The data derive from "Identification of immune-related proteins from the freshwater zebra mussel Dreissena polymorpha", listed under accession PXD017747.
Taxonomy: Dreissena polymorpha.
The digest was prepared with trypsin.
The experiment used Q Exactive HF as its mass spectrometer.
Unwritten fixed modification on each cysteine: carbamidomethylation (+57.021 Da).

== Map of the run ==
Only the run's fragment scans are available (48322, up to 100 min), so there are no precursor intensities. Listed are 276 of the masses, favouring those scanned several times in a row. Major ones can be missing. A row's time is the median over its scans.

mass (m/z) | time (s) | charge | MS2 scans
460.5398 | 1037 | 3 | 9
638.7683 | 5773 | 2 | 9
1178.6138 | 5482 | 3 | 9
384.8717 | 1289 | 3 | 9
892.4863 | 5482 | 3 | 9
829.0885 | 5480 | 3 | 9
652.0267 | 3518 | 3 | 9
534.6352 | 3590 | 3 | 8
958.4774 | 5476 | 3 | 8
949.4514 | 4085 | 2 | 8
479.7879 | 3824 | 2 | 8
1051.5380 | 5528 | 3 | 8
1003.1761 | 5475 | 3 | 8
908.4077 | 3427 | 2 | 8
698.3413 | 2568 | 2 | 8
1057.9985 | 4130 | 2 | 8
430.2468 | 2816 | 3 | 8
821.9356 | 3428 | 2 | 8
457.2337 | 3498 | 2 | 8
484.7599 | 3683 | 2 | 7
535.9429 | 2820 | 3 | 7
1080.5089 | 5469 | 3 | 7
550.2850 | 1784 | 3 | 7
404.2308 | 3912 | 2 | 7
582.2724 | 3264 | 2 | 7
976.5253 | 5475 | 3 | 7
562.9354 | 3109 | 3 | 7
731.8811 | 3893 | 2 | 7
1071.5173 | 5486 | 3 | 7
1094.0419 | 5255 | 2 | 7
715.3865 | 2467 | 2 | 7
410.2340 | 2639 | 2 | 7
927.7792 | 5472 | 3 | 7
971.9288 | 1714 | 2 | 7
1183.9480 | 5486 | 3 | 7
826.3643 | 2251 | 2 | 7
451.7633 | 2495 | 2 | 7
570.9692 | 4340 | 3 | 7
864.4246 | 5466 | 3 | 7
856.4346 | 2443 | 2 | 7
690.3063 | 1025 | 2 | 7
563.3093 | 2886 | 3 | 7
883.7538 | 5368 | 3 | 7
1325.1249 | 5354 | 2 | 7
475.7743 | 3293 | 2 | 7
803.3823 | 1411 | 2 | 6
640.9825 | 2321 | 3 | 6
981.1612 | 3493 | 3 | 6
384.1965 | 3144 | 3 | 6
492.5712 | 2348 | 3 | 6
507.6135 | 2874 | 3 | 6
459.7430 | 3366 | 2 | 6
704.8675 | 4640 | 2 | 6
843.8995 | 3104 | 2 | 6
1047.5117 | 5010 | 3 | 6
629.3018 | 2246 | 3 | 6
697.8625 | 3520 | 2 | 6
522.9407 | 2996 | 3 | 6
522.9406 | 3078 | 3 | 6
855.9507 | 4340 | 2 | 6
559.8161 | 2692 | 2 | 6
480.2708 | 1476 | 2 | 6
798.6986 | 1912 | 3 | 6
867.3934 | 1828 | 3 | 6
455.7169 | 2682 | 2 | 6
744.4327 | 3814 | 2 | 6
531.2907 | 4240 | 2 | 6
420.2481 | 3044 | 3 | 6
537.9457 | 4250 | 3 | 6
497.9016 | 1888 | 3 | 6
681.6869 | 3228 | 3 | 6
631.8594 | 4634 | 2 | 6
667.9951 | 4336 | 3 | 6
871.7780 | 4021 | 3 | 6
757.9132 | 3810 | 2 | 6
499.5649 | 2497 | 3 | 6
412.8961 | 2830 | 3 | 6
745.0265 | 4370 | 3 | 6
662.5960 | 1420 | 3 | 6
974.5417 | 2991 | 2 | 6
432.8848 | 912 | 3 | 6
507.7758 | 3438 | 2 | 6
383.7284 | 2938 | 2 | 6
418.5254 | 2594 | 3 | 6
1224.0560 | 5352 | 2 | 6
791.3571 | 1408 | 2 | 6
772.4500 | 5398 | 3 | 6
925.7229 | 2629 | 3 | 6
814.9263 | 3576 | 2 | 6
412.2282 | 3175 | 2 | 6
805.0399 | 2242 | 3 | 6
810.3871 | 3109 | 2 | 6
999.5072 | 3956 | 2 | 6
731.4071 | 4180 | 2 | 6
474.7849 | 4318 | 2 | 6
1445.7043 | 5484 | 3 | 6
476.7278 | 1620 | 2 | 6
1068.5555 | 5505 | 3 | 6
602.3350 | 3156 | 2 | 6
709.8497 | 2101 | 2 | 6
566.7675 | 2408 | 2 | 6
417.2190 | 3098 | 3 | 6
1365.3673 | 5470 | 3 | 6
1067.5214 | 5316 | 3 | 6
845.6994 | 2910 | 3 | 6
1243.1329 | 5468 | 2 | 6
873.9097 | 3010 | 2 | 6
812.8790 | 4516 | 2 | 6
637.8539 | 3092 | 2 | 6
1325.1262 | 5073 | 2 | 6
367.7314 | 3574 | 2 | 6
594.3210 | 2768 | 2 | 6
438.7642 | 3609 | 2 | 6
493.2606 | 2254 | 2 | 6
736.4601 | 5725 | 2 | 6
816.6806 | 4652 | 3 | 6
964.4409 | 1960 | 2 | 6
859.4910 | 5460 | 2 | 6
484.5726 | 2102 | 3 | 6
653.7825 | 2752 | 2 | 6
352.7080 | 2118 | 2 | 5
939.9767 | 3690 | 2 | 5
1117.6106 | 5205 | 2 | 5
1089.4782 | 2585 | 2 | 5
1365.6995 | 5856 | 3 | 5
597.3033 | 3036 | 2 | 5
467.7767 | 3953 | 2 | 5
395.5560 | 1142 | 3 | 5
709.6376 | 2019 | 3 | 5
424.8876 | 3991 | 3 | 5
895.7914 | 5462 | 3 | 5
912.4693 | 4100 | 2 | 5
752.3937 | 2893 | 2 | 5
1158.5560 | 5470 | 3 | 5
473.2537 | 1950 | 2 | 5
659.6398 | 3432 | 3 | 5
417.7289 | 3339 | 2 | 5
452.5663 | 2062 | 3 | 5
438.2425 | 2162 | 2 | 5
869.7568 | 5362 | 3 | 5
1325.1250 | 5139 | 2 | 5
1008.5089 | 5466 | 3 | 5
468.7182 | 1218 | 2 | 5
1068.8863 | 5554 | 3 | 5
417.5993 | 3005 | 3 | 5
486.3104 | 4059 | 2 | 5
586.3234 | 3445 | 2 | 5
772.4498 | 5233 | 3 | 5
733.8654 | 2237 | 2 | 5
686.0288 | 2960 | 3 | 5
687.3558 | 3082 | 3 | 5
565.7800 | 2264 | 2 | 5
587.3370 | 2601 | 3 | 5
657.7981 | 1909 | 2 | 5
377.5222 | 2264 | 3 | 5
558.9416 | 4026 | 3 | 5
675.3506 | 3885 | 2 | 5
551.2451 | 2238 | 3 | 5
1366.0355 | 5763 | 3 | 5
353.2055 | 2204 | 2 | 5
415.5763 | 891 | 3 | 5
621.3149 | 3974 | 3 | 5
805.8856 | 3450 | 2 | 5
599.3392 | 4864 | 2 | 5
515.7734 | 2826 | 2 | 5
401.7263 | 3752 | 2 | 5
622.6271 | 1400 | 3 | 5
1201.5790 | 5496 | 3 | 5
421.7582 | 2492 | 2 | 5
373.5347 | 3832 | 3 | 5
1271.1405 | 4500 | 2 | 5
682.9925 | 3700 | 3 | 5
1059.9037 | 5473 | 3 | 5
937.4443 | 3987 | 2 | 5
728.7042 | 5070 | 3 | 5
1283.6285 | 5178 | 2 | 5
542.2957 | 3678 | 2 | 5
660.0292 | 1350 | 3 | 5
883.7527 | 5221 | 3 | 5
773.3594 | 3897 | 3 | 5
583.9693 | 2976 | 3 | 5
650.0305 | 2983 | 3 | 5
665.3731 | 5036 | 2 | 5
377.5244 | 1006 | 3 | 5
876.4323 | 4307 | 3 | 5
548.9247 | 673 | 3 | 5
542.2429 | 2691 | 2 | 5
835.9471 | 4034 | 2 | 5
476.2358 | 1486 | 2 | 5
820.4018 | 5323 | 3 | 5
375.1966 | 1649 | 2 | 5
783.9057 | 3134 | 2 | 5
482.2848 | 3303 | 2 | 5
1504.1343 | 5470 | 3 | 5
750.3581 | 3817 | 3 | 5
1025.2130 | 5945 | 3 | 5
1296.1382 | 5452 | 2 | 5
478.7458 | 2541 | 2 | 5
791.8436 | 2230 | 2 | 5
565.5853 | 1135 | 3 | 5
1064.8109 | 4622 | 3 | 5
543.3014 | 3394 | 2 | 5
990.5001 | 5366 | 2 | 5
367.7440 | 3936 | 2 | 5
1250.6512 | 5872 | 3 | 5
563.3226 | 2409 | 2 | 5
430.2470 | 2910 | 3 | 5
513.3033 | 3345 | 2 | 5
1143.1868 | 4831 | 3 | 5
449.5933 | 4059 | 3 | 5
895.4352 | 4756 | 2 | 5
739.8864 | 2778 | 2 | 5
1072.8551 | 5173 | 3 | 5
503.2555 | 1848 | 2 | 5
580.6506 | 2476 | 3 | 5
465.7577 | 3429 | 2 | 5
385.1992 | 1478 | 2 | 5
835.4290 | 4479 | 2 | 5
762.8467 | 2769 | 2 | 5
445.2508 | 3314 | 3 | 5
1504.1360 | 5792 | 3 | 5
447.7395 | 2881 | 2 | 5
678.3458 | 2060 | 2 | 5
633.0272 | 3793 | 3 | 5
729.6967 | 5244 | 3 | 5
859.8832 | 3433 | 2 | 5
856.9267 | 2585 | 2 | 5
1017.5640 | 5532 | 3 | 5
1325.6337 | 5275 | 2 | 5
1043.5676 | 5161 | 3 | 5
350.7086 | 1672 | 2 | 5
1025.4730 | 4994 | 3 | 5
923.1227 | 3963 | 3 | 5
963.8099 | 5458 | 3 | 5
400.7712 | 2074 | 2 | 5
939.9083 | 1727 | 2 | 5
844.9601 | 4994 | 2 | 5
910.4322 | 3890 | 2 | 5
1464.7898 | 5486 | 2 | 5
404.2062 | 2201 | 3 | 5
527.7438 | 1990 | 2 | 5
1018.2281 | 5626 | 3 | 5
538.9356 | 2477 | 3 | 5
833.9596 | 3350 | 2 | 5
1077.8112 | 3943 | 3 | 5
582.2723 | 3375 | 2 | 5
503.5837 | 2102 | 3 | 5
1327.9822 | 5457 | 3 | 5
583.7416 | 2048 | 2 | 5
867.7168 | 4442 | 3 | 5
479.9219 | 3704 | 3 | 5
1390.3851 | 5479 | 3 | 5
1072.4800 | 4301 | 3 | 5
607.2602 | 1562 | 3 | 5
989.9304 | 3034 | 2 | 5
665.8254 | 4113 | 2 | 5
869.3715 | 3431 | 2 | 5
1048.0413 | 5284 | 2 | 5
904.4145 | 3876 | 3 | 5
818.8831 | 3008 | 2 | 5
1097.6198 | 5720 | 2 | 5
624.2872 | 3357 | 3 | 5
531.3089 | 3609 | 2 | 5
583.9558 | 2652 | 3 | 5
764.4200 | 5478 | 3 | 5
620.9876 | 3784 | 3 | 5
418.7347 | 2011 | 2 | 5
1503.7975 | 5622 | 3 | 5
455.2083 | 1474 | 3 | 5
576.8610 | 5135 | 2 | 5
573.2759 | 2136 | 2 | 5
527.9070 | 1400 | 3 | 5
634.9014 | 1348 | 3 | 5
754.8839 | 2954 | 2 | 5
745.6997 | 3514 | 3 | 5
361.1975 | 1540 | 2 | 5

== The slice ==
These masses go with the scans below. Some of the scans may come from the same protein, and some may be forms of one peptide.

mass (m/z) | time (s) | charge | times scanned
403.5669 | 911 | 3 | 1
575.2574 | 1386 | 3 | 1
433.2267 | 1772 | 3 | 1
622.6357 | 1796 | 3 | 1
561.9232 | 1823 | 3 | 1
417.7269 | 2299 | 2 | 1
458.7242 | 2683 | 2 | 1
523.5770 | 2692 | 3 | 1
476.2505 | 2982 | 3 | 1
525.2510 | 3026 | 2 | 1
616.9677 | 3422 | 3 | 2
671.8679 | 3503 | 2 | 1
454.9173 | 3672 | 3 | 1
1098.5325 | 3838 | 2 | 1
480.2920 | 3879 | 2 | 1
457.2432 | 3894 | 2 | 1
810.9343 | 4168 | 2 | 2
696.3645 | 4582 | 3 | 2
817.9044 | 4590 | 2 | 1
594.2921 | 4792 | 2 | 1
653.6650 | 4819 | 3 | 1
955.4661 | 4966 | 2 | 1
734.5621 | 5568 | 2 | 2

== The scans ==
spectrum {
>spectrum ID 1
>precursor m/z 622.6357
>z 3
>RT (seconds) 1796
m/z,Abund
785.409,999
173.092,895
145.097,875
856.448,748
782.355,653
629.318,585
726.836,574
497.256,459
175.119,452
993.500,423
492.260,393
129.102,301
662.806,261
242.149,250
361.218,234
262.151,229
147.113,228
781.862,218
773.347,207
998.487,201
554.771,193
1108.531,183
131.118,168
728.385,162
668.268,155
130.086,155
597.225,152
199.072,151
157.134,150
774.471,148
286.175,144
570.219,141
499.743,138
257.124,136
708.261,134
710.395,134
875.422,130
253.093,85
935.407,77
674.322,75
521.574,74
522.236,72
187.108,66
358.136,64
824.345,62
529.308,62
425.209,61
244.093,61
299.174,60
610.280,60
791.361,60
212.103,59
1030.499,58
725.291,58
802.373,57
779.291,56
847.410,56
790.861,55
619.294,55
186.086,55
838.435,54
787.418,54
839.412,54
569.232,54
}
Peak labels:
| m/z | ion |
|---|---|
| 145.10 | a2+ |
| 173.09 | b2+ |
| 175.12 | y1+ |
| 186.09 | int. QG |
| 187.11 | int. VS |
| 242.15 | int. IQ |
| 253.09 | int. DH |
| 257.12 | int. QGA |
| 262.15 | y2+ |
| 286.18 | b3+ |
| 361.22 | y3+ |
| 492.26 | y4+ |
| 497.26 | y9++ |
| 554.77 | y10++ |
| 619.29 | b13++ |
| 662.81 | y12++ |
| 726.84 | y14++ |
| 728.39 | y6+ |
| 781.86 | y15-H2O++ |
| 782.36 | y15-NH3++ |
| 785.41 | y7+ |
| 790.86 | y15++ |
| 791.36 | y15++ 13C |
| 838.44 | y8-H2O+ |
| 839.41 | y8-NH3+ |
| 847.41 | y16++ |
| 856.45 | y8+ |
| 993.50 | y9+ |
| 1108.53 | y10+ |
Proposed peptide: TAIQGASEDHAGVHMVSR (0.99)

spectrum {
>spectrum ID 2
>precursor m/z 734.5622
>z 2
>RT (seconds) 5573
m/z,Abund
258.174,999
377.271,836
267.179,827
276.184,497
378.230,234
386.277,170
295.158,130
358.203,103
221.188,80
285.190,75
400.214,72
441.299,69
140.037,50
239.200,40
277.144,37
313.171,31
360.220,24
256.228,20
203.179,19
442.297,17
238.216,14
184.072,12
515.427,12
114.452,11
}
Peak labels: none made
Proposed peptide: no reliable match

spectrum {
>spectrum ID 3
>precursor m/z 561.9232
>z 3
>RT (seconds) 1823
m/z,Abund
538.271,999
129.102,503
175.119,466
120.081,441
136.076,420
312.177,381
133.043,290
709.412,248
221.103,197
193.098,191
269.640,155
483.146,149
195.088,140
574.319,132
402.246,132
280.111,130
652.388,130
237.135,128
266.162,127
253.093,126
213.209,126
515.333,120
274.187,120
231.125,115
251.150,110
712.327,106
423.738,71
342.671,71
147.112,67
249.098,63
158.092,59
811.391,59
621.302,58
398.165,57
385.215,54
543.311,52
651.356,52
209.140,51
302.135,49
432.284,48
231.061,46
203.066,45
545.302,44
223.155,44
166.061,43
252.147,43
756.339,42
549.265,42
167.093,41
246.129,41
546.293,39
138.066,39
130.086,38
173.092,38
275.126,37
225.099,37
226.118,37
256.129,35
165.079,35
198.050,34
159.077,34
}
Peak labels: none made
Proposed peptide: none found

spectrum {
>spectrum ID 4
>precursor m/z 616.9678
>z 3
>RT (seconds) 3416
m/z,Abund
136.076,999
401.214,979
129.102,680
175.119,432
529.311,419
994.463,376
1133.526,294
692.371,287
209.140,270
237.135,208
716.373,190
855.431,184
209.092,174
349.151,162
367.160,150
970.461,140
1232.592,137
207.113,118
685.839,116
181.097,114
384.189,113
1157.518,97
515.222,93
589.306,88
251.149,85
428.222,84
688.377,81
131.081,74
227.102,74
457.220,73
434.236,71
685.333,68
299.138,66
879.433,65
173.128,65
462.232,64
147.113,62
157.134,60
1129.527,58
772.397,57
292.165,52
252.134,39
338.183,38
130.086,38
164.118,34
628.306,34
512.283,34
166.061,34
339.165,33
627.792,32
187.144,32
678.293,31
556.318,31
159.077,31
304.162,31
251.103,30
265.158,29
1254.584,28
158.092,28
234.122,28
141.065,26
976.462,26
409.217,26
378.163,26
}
Peak labels: none made
Proposed peptide: no confident match

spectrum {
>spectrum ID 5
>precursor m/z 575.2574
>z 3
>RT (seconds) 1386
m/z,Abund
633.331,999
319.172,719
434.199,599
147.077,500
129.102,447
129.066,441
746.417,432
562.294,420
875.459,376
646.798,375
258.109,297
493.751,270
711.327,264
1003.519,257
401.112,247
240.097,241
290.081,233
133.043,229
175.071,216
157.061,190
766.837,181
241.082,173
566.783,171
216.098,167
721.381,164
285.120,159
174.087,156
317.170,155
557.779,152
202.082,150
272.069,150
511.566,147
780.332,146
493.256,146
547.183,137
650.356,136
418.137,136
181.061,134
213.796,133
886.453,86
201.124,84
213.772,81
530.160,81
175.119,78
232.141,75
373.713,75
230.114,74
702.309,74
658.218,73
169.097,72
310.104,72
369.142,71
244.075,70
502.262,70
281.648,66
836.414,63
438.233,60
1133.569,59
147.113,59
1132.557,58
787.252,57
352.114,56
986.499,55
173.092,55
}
Peak labels:
| m/z | ion |
|---|---|
| 133.04 | imm. C(cam) |
| 147.08 | a2+ |
| 157.06 | b2-H2O+ |
| 175.07 | b2+ |
| 175.12 | y1+ |
| 216.10 | int. SQ |
| 230.11 | int. QE-CO |
| 232.14 | y2+ |
| 240.10 | int. QE-H2O |
| 258.11 | int. QE |
| 272.07 | int. EC-H2O |
| 281.65 | y5++ |
| 285.12 | b3-H2O+ |
| 290.08 | int. EC |
| 317.17 | y6++ |
| 319.17 | y3+ |
| 373.71 | y7++ |
| 418.14 | int. QEC |
| 434.20 | y4+ |
| 438.23 | y8++ |
| 493.26 | y9-H2O++ |
| 493.75 | y9-NH3++ |
| 502.26 | y9++ |
| 547.18 | int. QECE |
| 557.78 | y10-H2O++ |
| 562.29 | y5+ |
| 566.78 | y10++ |
| 633.33 | y6+ |
| 646.80 | y11++ |
| 702.31 | y12-H2O++ |
| 746.42 | y7+ |
| 766.84 | y13-NH3++ |
| 875.46 | y8+ |
| 986.50 | y9-NH3+ |
| 1003.52 | y9+ |
| 1132.56 | y10+ |
| 1133.57 | y10+ 13C |
Proposed peptide: SSQECEQEIAKDSGR (0.99)

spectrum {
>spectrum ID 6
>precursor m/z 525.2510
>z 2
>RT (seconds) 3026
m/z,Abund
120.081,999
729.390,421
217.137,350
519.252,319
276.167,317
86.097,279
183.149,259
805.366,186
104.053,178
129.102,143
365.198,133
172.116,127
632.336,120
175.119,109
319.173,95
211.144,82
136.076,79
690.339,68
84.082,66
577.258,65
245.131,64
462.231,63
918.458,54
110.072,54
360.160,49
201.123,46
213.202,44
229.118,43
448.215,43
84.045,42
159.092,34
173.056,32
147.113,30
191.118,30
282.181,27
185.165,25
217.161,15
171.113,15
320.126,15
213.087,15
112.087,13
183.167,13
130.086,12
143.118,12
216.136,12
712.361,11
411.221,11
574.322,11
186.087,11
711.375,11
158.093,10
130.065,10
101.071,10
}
Peak labels:
| m/z | ion |
|---|---|
| 86.10 | imm. L/I |
| 104.05 | imm. M |
| 112.09 | imm. R-NH3 |
| 158.09 | y1-NH3+ |
| 175.12 | y1+ |
| 217.14 | a2+ |
| 245.13 | b2+ |
| 276.17 | y2+ |
| 360.16 | b3+ |
| 462.23 | y4+ |
| 577.26 | y5+ |
| 690.34 | y6+ |
| 805.37 | y7+ |
| 918.46 | y8+ |
Proposed peptide: MLDLDADTR (0.99)

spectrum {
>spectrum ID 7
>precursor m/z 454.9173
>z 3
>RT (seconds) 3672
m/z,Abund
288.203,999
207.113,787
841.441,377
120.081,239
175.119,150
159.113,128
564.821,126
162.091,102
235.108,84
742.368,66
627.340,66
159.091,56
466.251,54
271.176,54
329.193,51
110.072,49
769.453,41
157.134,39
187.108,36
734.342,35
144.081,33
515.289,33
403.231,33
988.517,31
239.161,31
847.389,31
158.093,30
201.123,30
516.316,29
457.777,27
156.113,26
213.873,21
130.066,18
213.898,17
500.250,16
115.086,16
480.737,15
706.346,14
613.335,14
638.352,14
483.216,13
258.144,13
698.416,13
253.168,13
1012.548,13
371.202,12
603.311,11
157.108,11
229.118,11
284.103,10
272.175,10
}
Peak labels:
| m/z | ion |
|---|---|
| 120.08 | imm. F |
| 157.11 | y1-H2O+ |
| 158.09 | y1-NH3+ |
| 175.12 | y1+ |
| 201.12 | int. ID-CO |
| 207.11 | a2+ |
| 229.12 | int. ID |
| 235.11 | b2+ |
| 271.18 | y2-NH3+ |
| 288.20 | y2+ |
| 371.20 | int. VDR |
| 403.23 | y3+ |
| 457.78 | y7++ |
| 500.25 | int. VDRE |
| 515.29 | y8++ |
| 516.32 | y4+ |
| 564.82 | y9++ |
| 638.35 | y10++ |
| 734.34 | b6+ |
| 1012.55 | y8-NH3+ |
Proposed peptide: SFVDREIIDIR (0.99)

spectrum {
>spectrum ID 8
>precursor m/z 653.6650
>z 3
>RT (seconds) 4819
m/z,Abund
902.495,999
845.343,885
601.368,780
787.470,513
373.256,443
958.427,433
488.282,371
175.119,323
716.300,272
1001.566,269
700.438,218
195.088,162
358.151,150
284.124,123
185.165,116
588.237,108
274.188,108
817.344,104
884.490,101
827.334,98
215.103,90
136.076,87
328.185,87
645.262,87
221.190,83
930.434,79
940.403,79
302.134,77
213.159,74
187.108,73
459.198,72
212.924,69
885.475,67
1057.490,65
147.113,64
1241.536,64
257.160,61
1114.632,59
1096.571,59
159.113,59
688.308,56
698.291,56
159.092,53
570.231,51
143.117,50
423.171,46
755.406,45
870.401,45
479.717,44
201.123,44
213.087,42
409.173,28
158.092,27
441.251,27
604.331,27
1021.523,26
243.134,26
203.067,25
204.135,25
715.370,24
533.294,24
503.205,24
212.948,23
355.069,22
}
Peak labels:
| m/z | ion |
|---|---|
| 136.08 | imm. Y |
| 158.09 | y1-NH3+ |
| 159.11 | int. SV-CO |
| 175.12 | y1+ |
| 185.17 | int. LV-CO |
| 187.11 | int. SV |
| 195.09 | b2+ |
| 203.07 | int. DS |
| 213.16 | int. LV |
| 215.10 | int. VD |
| 243.13 | int. EL |
| 257.16 | y2-NH3+ |
| 274.19 | y2+ |
| 284.12 | int. VDS-H2O |
| 302.13 | int. VDS |
| 328.19 | int. LVD |
| 358.15 | b3+ |
| 373.26 | y3+ |
| 423.17 | b8++ |
| 459.20 | b4+ |
| 479.72 | b9++ |
| 488.28 | y4+ |
| 570.23 | b5-H2O+ |
| 588.24 | b5+ |
| 601.37 | y5+ |
| 645.26 | b6+ |
| 688.31 | a7+ |
| 698.29 | b7-H2O+ |
| 700.44 | y6+ |
| 716.30 | b7+ |
| 787.47 | y7+ |
| 817.34 | a8+ |
| 827.33 | b8-H2O+ |
| 845.34 | b8+ |
| 884.49 | y8-H2O+ |
| 885.48 | y8-NH3+ |
| 902.50 | y8+ |
| 930.43 | a9+ |
| 958.43 | b9+ |
| 1001.57 | y9+ |
| 1057.49 | b10+ |
| 1241.54 | b12-H2O+ |
Proposed peptide: GHYTEGAELVDSVLDVVR (0.99)

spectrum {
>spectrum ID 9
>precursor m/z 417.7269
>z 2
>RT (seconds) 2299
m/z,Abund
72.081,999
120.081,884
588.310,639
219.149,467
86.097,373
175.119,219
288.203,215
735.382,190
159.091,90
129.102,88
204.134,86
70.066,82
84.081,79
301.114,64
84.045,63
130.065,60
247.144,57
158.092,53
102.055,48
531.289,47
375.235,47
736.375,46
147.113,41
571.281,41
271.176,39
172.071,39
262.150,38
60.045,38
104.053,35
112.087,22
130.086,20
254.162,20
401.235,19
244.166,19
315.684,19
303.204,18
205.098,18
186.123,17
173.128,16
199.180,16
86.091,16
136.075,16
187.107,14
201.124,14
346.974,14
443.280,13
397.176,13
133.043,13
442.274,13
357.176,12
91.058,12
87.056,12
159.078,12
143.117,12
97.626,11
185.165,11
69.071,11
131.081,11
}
Peak labels:
| m/z | ion |
|---|---|
| 72.08 | imm. V |
| 84.05 | imm. E-H2O |
| 86.10 | imm. L/I |
| 87.06 | imm. N |
| 102.06 | imm. E |
| 112.09 | imm. R-NH3 |
| 120.08 | imm. F |
| 158.09 | y1-NH3+ |
| 172.07 | int. GN |
| 175.12 | y1+ |
| 205.10 | int. FG |
| 219.15 | a2+ |
| 247.14 | b2+ |
| 271.18 | y2-NH3+ |
| 288.20 | y2+ |
| 301.11 | int. GNE |
| 357.18 | int. NEL |
| 531.29 | y4+ |
| 571.28 | y5-NH3+ |
| 588.31 | y5+ |
| 735.38 | y6+ |
Proposed peptide: VFGNELR (0.85)

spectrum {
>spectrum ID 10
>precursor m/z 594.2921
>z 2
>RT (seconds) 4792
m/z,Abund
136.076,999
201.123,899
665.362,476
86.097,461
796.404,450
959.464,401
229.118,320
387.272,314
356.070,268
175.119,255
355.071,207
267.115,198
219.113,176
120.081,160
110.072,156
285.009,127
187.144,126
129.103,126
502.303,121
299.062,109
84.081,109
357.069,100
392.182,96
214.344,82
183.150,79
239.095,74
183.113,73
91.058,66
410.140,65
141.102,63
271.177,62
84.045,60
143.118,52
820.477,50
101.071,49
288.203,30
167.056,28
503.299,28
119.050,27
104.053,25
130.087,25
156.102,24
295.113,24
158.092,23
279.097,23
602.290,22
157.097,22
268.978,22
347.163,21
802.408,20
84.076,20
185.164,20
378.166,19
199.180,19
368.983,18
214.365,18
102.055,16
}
Peak labels:
| m/z | ion |
|---|---|
| 86.10 | imm. L/I |
| 104.05 | imm. M |
| 136.08 | imm. Y |
| 158.09 | y1-NH3+ |
| 175.12 | y1+ |
| 201.12 | a2+ |
| 229.12 | b2+ |
| 267.12 | int. YM-CO |
| 271.18 | y2-NH3+ |
| 279.10 | int. YD |
| 288.20 | y2+ |
| 295.11 | int. YM |
| 378.17 | int. YDV |
| 387.27 | y3+ |
| 392.18 | b3+ |
| 410.14 | int. MYD |
| 502.30 | y4+ |
| 665.36 | y5+ |
| 796.40 | y6+ |
| 959.46 | y7+ |
Proposed peptide: DLYMYDVLR (0.99)

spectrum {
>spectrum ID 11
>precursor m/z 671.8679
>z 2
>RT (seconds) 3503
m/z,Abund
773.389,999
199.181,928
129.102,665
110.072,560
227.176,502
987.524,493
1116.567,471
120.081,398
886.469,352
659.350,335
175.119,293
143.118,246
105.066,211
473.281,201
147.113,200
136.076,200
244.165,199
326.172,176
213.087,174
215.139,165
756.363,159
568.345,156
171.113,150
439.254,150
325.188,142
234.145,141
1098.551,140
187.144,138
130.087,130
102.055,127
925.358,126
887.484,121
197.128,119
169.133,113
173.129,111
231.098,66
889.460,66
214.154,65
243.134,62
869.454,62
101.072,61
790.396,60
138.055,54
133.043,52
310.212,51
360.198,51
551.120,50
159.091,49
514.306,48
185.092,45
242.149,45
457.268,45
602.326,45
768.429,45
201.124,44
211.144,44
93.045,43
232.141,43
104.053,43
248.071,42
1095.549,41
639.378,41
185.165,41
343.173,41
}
Peak labels:
| m/z | ion |
|---|---|
| 102.06 | imm. E |
| 175.12 | y1+ |
| 187.14 | int. TI-CO |
| 197.13 | int. TI-H2O |
| 199.18 | a2+ |
| 213.09 | int. ET-H2O |
| 215.14 | int. TI |
| 227.18 | b2+ |
| 231.10 | int. ET |
| 243.13 | int. LE |
| 343.17 | y3-NH3+ |
| 360.20 | y3+ |
| 439.25 | b4-H2O+ |
| 457.27 | b4+ |
| 473.28 | y4+ |
| 602.33 | y5+ |
| 659.35 | y6+ |
| 756.36 | y7-NH3+ |
| 773.39 | y7+ |
| 869.45 | y8-NH3+ |
| 886.47 | y8+ |
| 987.52 | y9+ |
| 1098.55 | y10-H2O+ |
| 1116.57 | y10+ |
Proposed peptide: LLETINGELNAR (0.99)

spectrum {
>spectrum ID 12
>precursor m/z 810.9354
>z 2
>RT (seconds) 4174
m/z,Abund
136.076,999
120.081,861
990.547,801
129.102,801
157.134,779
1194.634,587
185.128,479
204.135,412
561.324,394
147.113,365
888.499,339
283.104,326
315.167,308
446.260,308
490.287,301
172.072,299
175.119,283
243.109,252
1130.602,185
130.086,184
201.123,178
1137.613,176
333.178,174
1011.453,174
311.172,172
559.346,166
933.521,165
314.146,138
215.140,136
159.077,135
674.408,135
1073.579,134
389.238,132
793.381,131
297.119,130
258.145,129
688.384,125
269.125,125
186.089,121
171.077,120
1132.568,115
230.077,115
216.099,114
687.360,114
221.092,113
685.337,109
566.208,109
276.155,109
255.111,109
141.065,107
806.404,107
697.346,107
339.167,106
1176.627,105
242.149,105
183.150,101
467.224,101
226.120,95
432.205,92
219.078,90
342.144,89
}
Peak labels:
| m/z | ion |
|---|---|
| 120.08 | imm. F |
| 129.10 | y1-H2O+ |
| 130.09 | y1-NH3+ |
| 141.07 | int. GT-H2O |
| 147.11 | y1+ |
| 157.13 | a2+ |
| 159.08 | int. GT |
| 172.07 | int. GN |
| 185.13 | b2+ |
| 186.09 | int. NA |
| 215.14 | int. TL |
| 242.15 | b3+ |
| 243.11 | int. GNA |
| 258.15 | y2-H2O+ |
| 276.16 | y2+ |
| 339.17 | b4-NH3+ |
| 389.24 | y3+ |
| 467.22 | b6-NH3+ |
| 490.29 | y4+ |
| 561.32 | y5+ |
| 674.41 | y6+ |
| 933.52 | y9+ |
| 990.55 | y10+ |
| 1137.61 | y11+ |
| 1176.63 | y12-H2O+ |
| 1194.63 | y12+ |
Proposed peptide: AIGNAGFGTSAIATLEK (0.99)
Probable co-eluting peptide: YGTEDKVSMVSTGGGASLELLEGK, charge 3, m/z 810.07; its peaks: y2+ 204.14, b2+ 221.09, y3+ 333.18, y4+ 446.26, y5+ 559.35, b5+ 566.21, y6+ 688.38, y8+ 888.50, y11+ 1073.58, y12+ 1130.60

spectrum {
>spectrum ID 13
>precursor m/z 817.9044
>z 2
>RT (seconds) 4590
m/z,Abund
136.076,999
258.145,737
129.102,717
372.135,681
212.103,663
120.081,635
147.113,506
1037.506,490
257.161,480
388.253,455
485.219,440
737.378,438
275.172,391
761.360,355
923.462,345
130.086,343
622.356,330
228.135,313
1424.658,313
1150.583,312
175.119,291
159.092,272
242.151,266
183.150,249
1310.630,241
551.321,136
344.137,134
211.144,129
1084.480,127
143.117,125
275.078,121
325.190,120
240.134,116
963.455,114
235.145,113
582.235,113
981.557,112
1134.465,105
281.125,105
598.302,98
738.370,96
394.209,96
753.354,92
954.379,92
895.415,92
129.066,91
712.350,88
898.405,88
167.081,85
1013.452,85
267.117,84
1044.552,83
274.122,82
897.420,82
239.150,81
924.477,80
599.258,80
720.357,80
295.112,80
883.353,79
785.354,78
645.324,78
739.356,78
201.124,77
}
Peak labels:
| m/z | ion |
|---|---|
| 129.10 | y1-H2O+ |
| 130.09 | y1-NH3+ |
| 136.08 | imm. Y |
| 147.11 | y1+ |
| 159.09 | imm. W |
| 183.15 | a2+ |
| 211.14 | b2+ |
| 212.10 | int. PN |
| 228.14 | int. LN |
| 242.15 | int. LQ |
| 257.16 | y2-H2O+ |
| 258.15 | y2-NH3+ |
| 274.12 | int. CL |
| 275.08 | int. NC |
| 275.17 | y2+ |
| 325.19 | b3+ |
| 372.14 | int. PNC |
| 388.25 | y3+ |
| 485.22 | b4+ |
| 551.32 | y4+ |
| 598.30 | b5+ |
| 599.26 | int. PNCLN |
| 622.36 | y5+ |
| 712.35 | b6+ |
| 720.36 | y6-NH3+ |
| 737.38 | y6+ |
| 761.36 | y12++ |
| 923.46 | y7+ |
| 1013.45 | b8+ |
| 1037.51 | y8+ |
| 1084.48 | b9+ |
| 1150.58 | y9+ |
| 1310.63 | y10+ |
| 1424.66 | y11+ |
Proposed peptide: IPNCLNWDAYLQK (0.99)

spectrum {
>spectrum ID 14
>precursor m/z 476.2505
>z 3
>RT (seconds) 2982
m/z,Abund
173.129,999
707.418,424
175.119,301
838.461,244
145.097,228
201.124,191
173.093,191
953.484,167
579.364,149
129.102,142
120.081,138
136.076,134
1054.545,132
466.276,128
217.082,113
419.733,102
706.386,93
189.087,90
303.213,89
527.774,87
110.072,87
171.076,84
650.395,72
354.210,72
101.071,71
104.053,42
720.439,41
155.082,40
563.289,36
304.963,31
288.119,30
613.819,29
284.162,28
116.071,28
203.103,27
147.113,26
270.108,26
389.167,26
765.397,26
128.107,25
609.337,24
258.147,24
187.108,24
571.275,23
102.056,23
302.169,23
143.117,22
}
Peak labels:
| m/z | ion |
|---|---|
| 104.05 | imm. M |
| 136.08 | imm. Y |
| 145.10 | int. TA-CO |
| 155.08 | int. TA-H2O |
| 173.09 | int. TA |
| 173.13 | a2+ |
| 175.12 | y1+ |
| 189.09 | int. TD-CO |
| 201.12 | b2+ |
| 217.08 | int. TD |
| 270.11 | int. ATD-H2O |
| 284.16 | b3-H2O+ |
| 288.12 | int. ATD |
| 302.17 | b3+ |
| 303.21 | y2+ |
| 354.21 | y6++ |
| 389.17 | int. TATD |
| 419.73 | y7++ |
| 466.28 | y3+ |
| 527.77 | y9++ |
| 563.29 | y10++ |
| 571.28 | b6-H2O+ |
| 579.36 | y4+ |
| 613.82 | y11++ |
| 650.40 | y5+ |
| 707.42 | y6+ |
| 838.46 | y7+ |
| 953.48 | y8+ |
| 1054.55 | y9+ |
Proposed peptide: SLTATDMGALYKR (0.99)

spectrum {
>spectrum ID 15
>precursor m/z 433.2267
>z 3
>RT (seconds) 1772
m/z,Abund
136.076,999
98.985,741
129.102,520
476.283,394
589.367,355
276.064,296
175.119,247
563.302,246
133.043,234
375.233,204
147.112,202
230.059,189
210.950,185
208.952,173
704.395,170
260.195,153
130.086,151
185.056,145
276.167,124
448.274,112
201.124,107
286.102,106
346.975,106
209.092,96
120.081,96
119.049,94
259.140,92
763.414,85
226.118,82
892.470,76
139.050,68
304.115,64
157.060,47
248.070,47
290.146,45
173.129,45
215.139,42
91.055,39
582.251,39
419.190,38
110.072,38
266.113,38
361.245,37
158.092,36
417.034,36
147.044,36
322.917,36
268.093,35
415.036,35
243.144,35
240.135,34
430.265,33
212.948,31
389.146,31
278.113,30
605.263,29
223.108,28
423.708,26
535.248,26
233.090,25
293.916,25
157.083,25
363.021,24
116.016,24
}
Peak labels:
| m/z | ion |
|---|---|
| 129.10 | y1-H2O+ |
| 130.09 | y1-NH3+ |
| 136.08 | imm. Y |
| 147.11 | y1+ |
| 260.20 | y2+ |
| 278.11 | b2+ |
| 286.10 | int. DST-H2O |
| 304.12 | int. DST |
| 361.25 | y3+ |
| 430.27 | y4-H2O+ |
| 448.27 | y4+ |
| 535.25 | b4+ |
| 563.30 | y5+ |
| 605.26 | b5-NH3+ |
| 763.41 | y7+ |
| 892.47 | y8+ |
Proposed peptide: YNKESIDSTLK (0.99)
Probable co-eluting peptide: CDLTVTR, charge 2, m/z 432.72; its peaks: y1+ 175.12, b2+ 276.06, y2+ 276.17, y3+ 375.23, b3+ 389.15, y4+ 476.28, y5+ 589.37, y6+ 704.40

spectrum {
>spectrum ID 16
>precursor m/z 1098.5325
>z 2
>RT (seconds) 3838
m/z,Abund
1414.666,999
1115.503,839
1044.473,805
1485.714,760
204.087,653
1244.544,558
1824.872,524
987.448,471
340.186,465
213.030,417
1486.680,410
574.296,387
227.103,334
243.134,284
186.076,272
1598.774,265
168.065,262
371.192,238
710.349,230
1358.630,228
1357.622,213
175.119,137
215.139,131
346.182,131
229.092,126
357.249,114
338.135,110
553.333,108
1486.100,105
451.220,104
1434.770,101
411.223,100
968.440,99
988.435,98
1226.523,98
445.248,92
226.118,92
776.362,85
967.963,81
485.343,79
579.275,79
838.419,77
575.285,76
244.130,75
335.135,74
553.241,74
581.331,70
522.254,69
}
Peak labels:
| m/z | ion |
|---|---|
| 175.12 | y1+ |
| 215.14 | a2+ |
| 226.12 | int. QP |
| 227.10 | int. PE |
| 243.13 | b2+ |
| 340.19 | int. PEL |
| 346.18 | y3+ |
| 371.19 | b3+ |
| 411.22 | int. PELA |
| 445.25 | y4+ |
| 451.22 | b4-NH3+ |
| 574.30 | y5+ |
| 579.28 | b5-H2O+ |
| 581.33 | int. PELAGL |
| 776.36 | y7+ |
| 838.42 | b8+ |
| 967.96 | y19-H2O++ |
| 968.44 | y19-NH3++ |
| 987.45 | y9+ |
| 1044.47 | y10+ |
| 1115.50 | y11+ |
| 1226.52 | y12-H2O+ |
| 1244.54 | y12+ |
| 1357.62 | y13+ |
| 1358.63 | y13+ 13C |
| 1414.67 | y14+ |
| 1485.71 | y15+ |
| 1598.77 | y16+ |
| 1824.87 | y18+ |
Proposed peptide: LEQPELAGLEAGPNSDEVNGR at M+1 (0.99)

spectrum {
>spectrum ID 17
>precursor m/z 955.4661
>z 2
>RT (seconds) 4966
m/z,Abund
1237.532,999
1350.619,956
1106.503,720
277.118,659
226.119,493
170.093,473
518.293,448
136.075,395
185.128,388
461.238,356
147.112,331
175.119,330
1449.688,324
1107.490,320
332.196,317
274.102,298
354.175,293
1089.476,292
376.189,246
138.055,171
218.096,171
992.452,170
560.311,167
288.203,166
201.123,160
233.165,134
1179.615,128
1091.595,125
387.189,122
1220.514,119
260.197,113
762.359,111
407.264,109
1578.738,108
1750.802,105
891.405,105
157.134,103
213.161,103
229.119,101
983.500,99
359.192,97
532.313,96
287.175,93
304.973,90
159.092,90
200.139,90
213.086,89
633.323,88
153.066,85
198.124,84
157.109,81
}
Peak labels:
| m/z | ion |
|---|---|
| 157.11 | y1-H2O+ |
| 157.13 | a2+ |
| 175.12 | y1+ |
| 185.13 | b2+ |
| 201.12 | int. EV-CO |
| 213.16 | int. VL |
| 229.12 | int. EV |
| 277.12 | int. FE |
| 288.20 | y2+ |
| 332.20 | b3+ |
| 376.19 | int. FEV |
| 461.24 | b4+ |
| 518.29 | y4+ |
| 532.31 | a5+ |
| 560.31 | b5+ |
| 633.32 | y5+ |
| 762.36 | y6+ |
| 891.41 | y7+ |
| 992.45 | y8+ |
| 1089.48 | y9-NH3+ |
| 1106.50 | y9+ |
| 1220.51 | y10-NH3+ |
| 1237.53 | y10+ |
| 1350.62 | y11+ |
| 1449.69 | y12+ |
| 1578.74 | y13+ |
Proposed peptide: ALFEVLMNTEEDSE[+14.0157]IR (0.85)

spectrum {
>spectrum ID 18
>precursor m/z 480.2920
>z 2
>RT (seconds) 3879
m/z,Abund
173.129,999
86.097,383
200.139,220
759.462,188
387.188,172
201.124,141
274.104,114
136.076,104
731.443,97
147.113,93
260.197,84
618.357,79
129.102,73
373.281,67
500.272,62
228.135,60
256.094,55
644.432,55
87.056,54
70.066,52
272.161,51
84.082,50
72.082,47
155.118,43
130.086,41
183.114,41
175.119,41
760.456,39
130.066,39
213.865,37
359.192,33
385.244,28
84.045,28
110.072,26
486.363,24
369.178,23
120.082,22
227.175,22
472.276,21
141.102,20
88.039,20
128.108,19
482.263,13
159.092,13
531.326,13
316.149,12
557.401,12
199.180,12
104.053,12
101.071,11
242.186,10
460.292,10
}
Peak labels:
| m/z | ion |
|---|---|
| 84.08 | imm. K-NH3 |
| 86.10 | imm. L/I |
| 88.04 | imm. D |
| 129.10 | y1-H2O+ |
| 130.09 | y1-NH3+ |
| 147.11 | y1+ |
| 173.13 | a2+ |
| 183.11 | b2-H2O+ |
| 199.18 | int. LL-CO |
| 201.12 | b2+ |
| 227.18 | int. LL |
| 242.19 | y2-H2O+ |
| 256.09 | int. DSA-H2O |
| 260.20 | y2+ |
| 272.16 | int. SAL |
| 274.10 | int. DSA |
| 316.15 | b3+ |
| 373.28 | y3+ |
| 385.24 | int. SALL |
| 387.19 | int. LDSA |
| 486.36 | y4+ |
| 557.40 | y5+ |
| 644.43 | y6+ |
| 759.46 | y7+ |
Proposed peptide: SLDSALLLK (0.99)

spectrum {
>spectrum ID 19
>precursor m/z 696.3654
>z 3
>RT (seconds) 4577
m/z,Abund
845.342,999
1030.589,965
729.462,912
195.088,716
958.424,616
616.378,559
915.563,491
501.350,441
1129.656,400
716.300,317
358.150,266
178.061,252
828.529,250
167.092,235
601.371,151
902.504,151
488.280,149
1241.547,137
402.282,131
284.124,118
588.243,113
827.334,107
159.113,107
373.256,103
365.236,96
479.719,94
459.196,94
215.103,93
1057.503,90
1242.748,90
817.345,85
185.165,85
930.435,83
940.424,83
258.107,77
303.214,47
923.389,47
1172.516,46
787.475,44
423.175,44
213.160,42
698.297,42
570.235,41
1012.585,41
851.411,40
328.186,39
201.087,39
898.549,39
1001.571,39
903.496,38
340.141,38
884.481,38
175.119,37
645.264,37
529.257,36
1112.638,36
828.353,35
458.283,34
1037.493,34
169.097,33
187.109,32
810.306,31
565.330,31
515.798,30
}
Compared with scan 8, this peptide measures about 128.10 Da heavier. Recurring here: scan 8's b5+, b6+, b7+, b8+, b8++, b9+, b9++ and b10+. Shifted by that mass: scan 8's y1+ to 303.21 (y2+ here), y2+ to 402.28 (y3+ here), y3+ to 501.35 (y4+ here), y4+ to 616.38 (y5+ here), y5+ to 729.46 (y6+ here).
Peak labels:
| m/z | ion |
|---|---|
| 159.11 | int. SV-CO |
| 167.09 | a2+ |
| 169.10 | int. SV-H2O |
| 185.17 | int. LV-CO |
| 187.11 | int. SV |
| 195.09 | b2+ |
| 201.09 | int. AE |
| 213.16 | int. LV |
| 215.10 | int. VD |
| 258.11 | int. EGA |
| 303.21 | y2+ |
| 328.19 | int. LVD |
| 340.14 | b3-H2O+ |
| 358.15 | b3+ |
| 365.24 | y6++ |
| 402.28 | y3+ |
| 423.18 | b8++ |
| 458.28 | y8++ |
| 459.20 | b4+ |
| 479.72 | b9++ |
| 501.35 | y4+ |
| 515.80 | y9++ |
| 529.26 | b10++ |
| 565.33 | y10++ |
| 570.24 | b5-H2O+ |
| 588.24 | b5+ |
| 616.38 | y5+ |
| 645.26 | b6+ |
| 698.30 | b7-H2O+ |
| 716.30 | b7+ |
| 729.46 | y6+ |
| 817.35 | a8+ |
| 827.33 | b8-H2O+ |
| 828.53 | y7+ |
| 845.34 | b8+ |
| 915.56 | y8+ |
| 930.44 | a9+ |
| 940.42 | b9-H2O+ |
| 958.42 | b9+ |
| 1012.59 | y9-H2O+ |
| 1030.59 | y9+ |
| 1057.50 | b10+ |
| 1112.64 | y10-NH3+ |
| 1129.66 | y10+ |
| 1172.52 | b11+ |
| 1241.55 | b12-H2O+ |
| 1242.75 | y11+ |
Proposed peptide: GHYTEGAELVDSVLDVVRK (0.99)

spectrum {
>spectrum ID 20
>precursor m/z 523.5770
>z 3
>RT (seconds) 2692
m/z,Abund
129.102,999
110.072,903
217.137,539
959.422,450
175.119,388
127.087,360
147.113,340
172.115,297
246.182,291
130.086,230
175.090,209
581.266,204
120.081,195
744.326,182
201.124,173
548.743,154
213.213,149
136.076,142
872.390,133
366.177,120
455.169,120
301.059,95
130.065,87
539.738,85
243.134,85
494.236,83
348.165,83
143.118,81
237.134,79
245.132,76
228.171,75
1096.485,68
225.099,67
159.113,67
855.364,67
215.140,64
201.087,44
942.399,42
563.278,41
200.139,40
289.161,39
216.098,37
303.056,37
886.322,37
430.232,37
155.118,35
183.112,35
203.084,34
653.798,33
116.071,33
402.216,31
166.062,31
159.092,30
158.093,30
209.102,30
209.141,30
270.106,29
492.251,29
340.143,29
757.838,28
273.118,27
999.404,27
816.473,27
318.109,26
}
Peak labels:
| m/z | ion |
|---|---|
| 110.07 | imm. H |
| 120.08 | imm. F |
| 136.08 | imm. Y |
| 158.09 | y1-NH3+ |
| 175.12 | y1+ |
| 209.14 | int. VH-CO |
| 215.14 | int. IE-CO |
| 216.10 | int. SQ |
| 217.14 | a2+ |
| 225.10 | int. HS |
| 237.13 | int. VH |
| 243.13 | int. IE |
| 245.13 | b2+ |
| 273.12 | y2-NH3+ |
| 348.17 | int. EVH-H2O |
| 366.18 | int. EVH |
| 494.24 | y4+ |
| 539.74 | y9-H2O++ |
| 548.74 | y9++ |
| 581.27 | y5+ |
| 653.80 | y11-H2O++ |
| 744.33 | y6+ |
| 855.36 | y7-NH3+ |
| 872.39 | y7+ |
| 942.40 | y8-NH3+ |
| 959.42 | y8+ |
| 1096.49 | y9+ |
Proposed peptide: MIEVHSQYSGFDR (0.99)

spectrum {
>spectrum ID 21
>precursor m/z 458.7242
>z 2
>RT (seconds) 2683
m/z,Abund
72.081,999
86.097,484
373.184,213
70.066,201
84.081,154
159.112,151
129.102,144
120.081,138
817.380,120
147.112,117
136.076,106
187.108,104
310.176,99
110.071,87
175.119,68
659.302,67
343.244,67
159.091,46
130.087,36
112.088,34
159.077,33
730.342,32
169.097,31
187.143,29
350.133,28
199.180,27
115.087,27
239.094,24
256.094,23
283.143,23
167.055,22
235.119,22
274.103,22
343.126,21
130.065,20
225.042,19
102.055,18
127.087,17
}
Peak labels:
| m/z | ion |
|---|---|
| 72.08 | imm. V |
| 84.08 | imm. K-NH3 |
| 120.08 | imm. F |
| 129.10 | y1-H2O+ |
| 130.09 | y1-NH3+ |
| 136.08 | imm. Y |
| 147.11 | y1+ |
| 159.08 | int. SA |
| 159.11 | a2+ |
| 169.10 | b2-H2O+ |
| 187.11 | b2+ |
| 256.09 | int. ASD-H2O |
| 274.10 | int. ASD |
| 310.18 | y2+ |
| 350.13 | int. SDF |
| 659.30 | y5+ |
| 730.34 | y6+ |
| 817.38 | y7+ |
Proposed peptide: VSASDFYK (0.98)

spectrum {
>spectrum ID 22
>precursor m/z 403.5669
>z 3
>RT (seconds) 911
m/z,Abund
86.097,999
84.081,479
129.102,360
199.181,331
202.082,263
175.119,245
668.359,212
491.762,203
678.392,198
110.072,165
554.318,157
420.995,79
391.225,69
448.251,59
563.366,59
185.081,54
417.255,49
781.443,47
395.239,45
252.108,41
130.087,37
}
Peak labels:
| m/z | ion |
|---|---|
| 84.08 | imm. K-NH3 |
| 86.10 | imm. L/I |
| 110.07 | imm. H |
| 175.12 | y1+ |
| 199.18 | a2+ |
| 202.08 | int. SN |
| 252.11 | int. NH |
| 391.23 | y6++ |
| 417.26 | y3+ |
| 448.25 | y7++ |
| 491.76 | y8++ |
| 554.32 | y4+ |
| 668.36 | y5+ |
| 781.44 | y6+ |
Proposed peptide: LLSNINHNKR (0.99)

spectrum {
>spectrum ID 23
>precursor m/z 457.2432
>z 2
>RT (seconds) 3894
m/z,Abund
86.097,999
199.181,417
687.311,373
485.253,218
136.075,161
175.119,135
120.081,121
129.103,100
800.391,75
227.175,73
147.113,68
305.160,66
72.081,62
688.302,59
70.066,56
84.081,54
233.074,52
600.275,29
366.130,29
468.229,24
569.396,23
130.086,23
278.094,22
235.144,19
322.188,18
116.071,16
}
Peak labels:
| m/z | ion |
|---|---|
| 86.10 | imm. L/I |
| 120.08 | imm. F |
| 136.08 | imm. Y |
| 175.12 | y1+ |
| 199.18 | a2+ |
| 227.18 | b2+ |
| 305.16 | y2-NH3+ |
| 322.19 | y2+ |
| 366.13 | int. SDY |
| 468.23 | y3-NH3+ |
| 485.25 | y3+ |
| 600.28 | y4+ |
| 687.31 | y5+ |
| 800.39 | y6+ |
Proposed peptide: LLSDYFR (0.99)

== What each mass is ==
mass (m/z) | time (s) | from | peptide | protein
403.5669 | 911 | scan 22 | LLSNINHNKR | Vitellogenin domain-containing protein (A0A9D3YGL5)
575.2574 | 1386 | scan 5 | SSQECEQEIAKDSGR | Vitellogenin domain-containing protein (A0A9D3YGL5)
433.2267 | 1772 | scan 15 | YNKESIDSTLK | Vitellogenin domain-containing protein (A0A9D3YGL5)
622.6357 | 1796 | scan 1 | TAIQGASEDHAGVHMVSR | Vitellogenin domain-containing protein (A0A9D3YGL5)
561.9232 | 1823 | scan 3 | no label | -
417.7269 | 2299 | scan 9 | VFGNELR | Vitellogenin domain-containing protein (A0A9D3YGL5)
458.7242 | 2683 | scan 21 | VSASDFYK | Fibrinogen C-terminal domain-containing protein (A0A9D4RJ26)
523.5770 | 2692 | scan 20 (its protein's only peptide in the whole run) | MIEVHSQYSGFDR | Uncharacterized protein (A0A9D4CN70) (rests on one peptide)
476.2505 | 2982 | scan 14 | SLTATDMGALYKR | Vitellogenin domain-containing protein (A0A9D3YGL5)
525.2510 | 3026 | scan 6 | MLDLDADTR | mitogen-activated protein kinase (A0A9D4JU70)
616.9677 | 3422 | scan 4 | no label | -
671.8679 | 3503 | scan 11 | LLETINGELNAR | ENPP1-3/EXOG-like endonuclease/phosphodiesterase domain-containing protein (A0A9D4HG39)
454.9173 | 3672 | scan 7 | SFVDREIIDIR | Fibrinogen C-terminal domain-containing protein (A0A9D4RJ26)
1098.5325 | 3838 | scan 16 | LEQPELAGLEAGPNSDEVNGR at M+1 | ENPP1-3/EXOG-like endonuclease/phosphodiesterase domain-containing protein (A0A9D4HG39)
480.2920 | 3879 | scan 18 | SLDSALLLK | Vitellogenin domain-containing protein (A0A9D3YGL5)
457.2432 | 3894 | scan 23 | LLSDYFR | ENPP1-3/EXOG-like endonuclease/phosphodiesterase domain-containing protein (A0A9D4HG39)
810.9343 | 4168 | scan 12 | AIGNAGFGTSAIATLEK | Vitellogenin domain-containing protein (A0A9D3YGL5)
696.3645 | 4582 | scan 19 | GHYTEGAELVDSVLDVVRK | Tubulin beta chain (A0A9D4K8G6)
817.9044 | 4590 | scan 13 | IPNCLNWDAYLQK | ENPP1-3/EXOG-like endonuclease/phosphodiesterase domain-containing protein (A0A9D4HG39)
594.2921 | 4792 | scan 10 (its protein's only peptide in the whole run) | DLYMYDVLR | Asparagine synthetase [glutamine-hydrolyzing] (A0A9D4NBL2) (rests on one peptide)
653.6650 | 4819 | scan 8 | GHYTEGAELVDSVLDVVR | Tubulin beta chain (A0A9D4K8G6)
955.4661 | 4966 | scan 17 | ALFEVLMNTEEDSE[+14.0157]IR | Vitellogenin domain-containing protein (A0A9D3YGL5)
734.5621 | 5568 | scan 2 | no label | -

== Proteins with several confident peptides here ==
- Scans 1, 5, 9, 12, 14, 15, 17, 18 and 22: 9 peptides of Vitellogenin domain-containing protein (DPMN_085284, A0A9D3YGL5). These scans cover residues 57-74, 229-243, 342-354, 490-506, 536-551, 744-750, 1308-1317 and 1381-1400 of its 1638 residues.
- Scans 7 and 21: 2 peptides of Fibrinogen C-terminal domain-containing protein (DPMN_032593, A0A9D4RJ26). These scans cover residues 40-50 and 547-554 of its 709 residues.
- Scans 8 and 19: 2 peptides of Tubulin beta chain (DPMN_108111, A0A9D4K8G6). These scans cover residues 104-122 of its 446 residues.
- Scans 11, 13, 16 and 23: 4 peptides of ENPP1-3/EXOG-like endonuclease/phosphodiesterase domain-containing protein (DPMN_104842, A0A9D4HG39). These scans cover residues 788-799, 999-1019, 1460-1472 and 1997-2003 of its 2234 residues.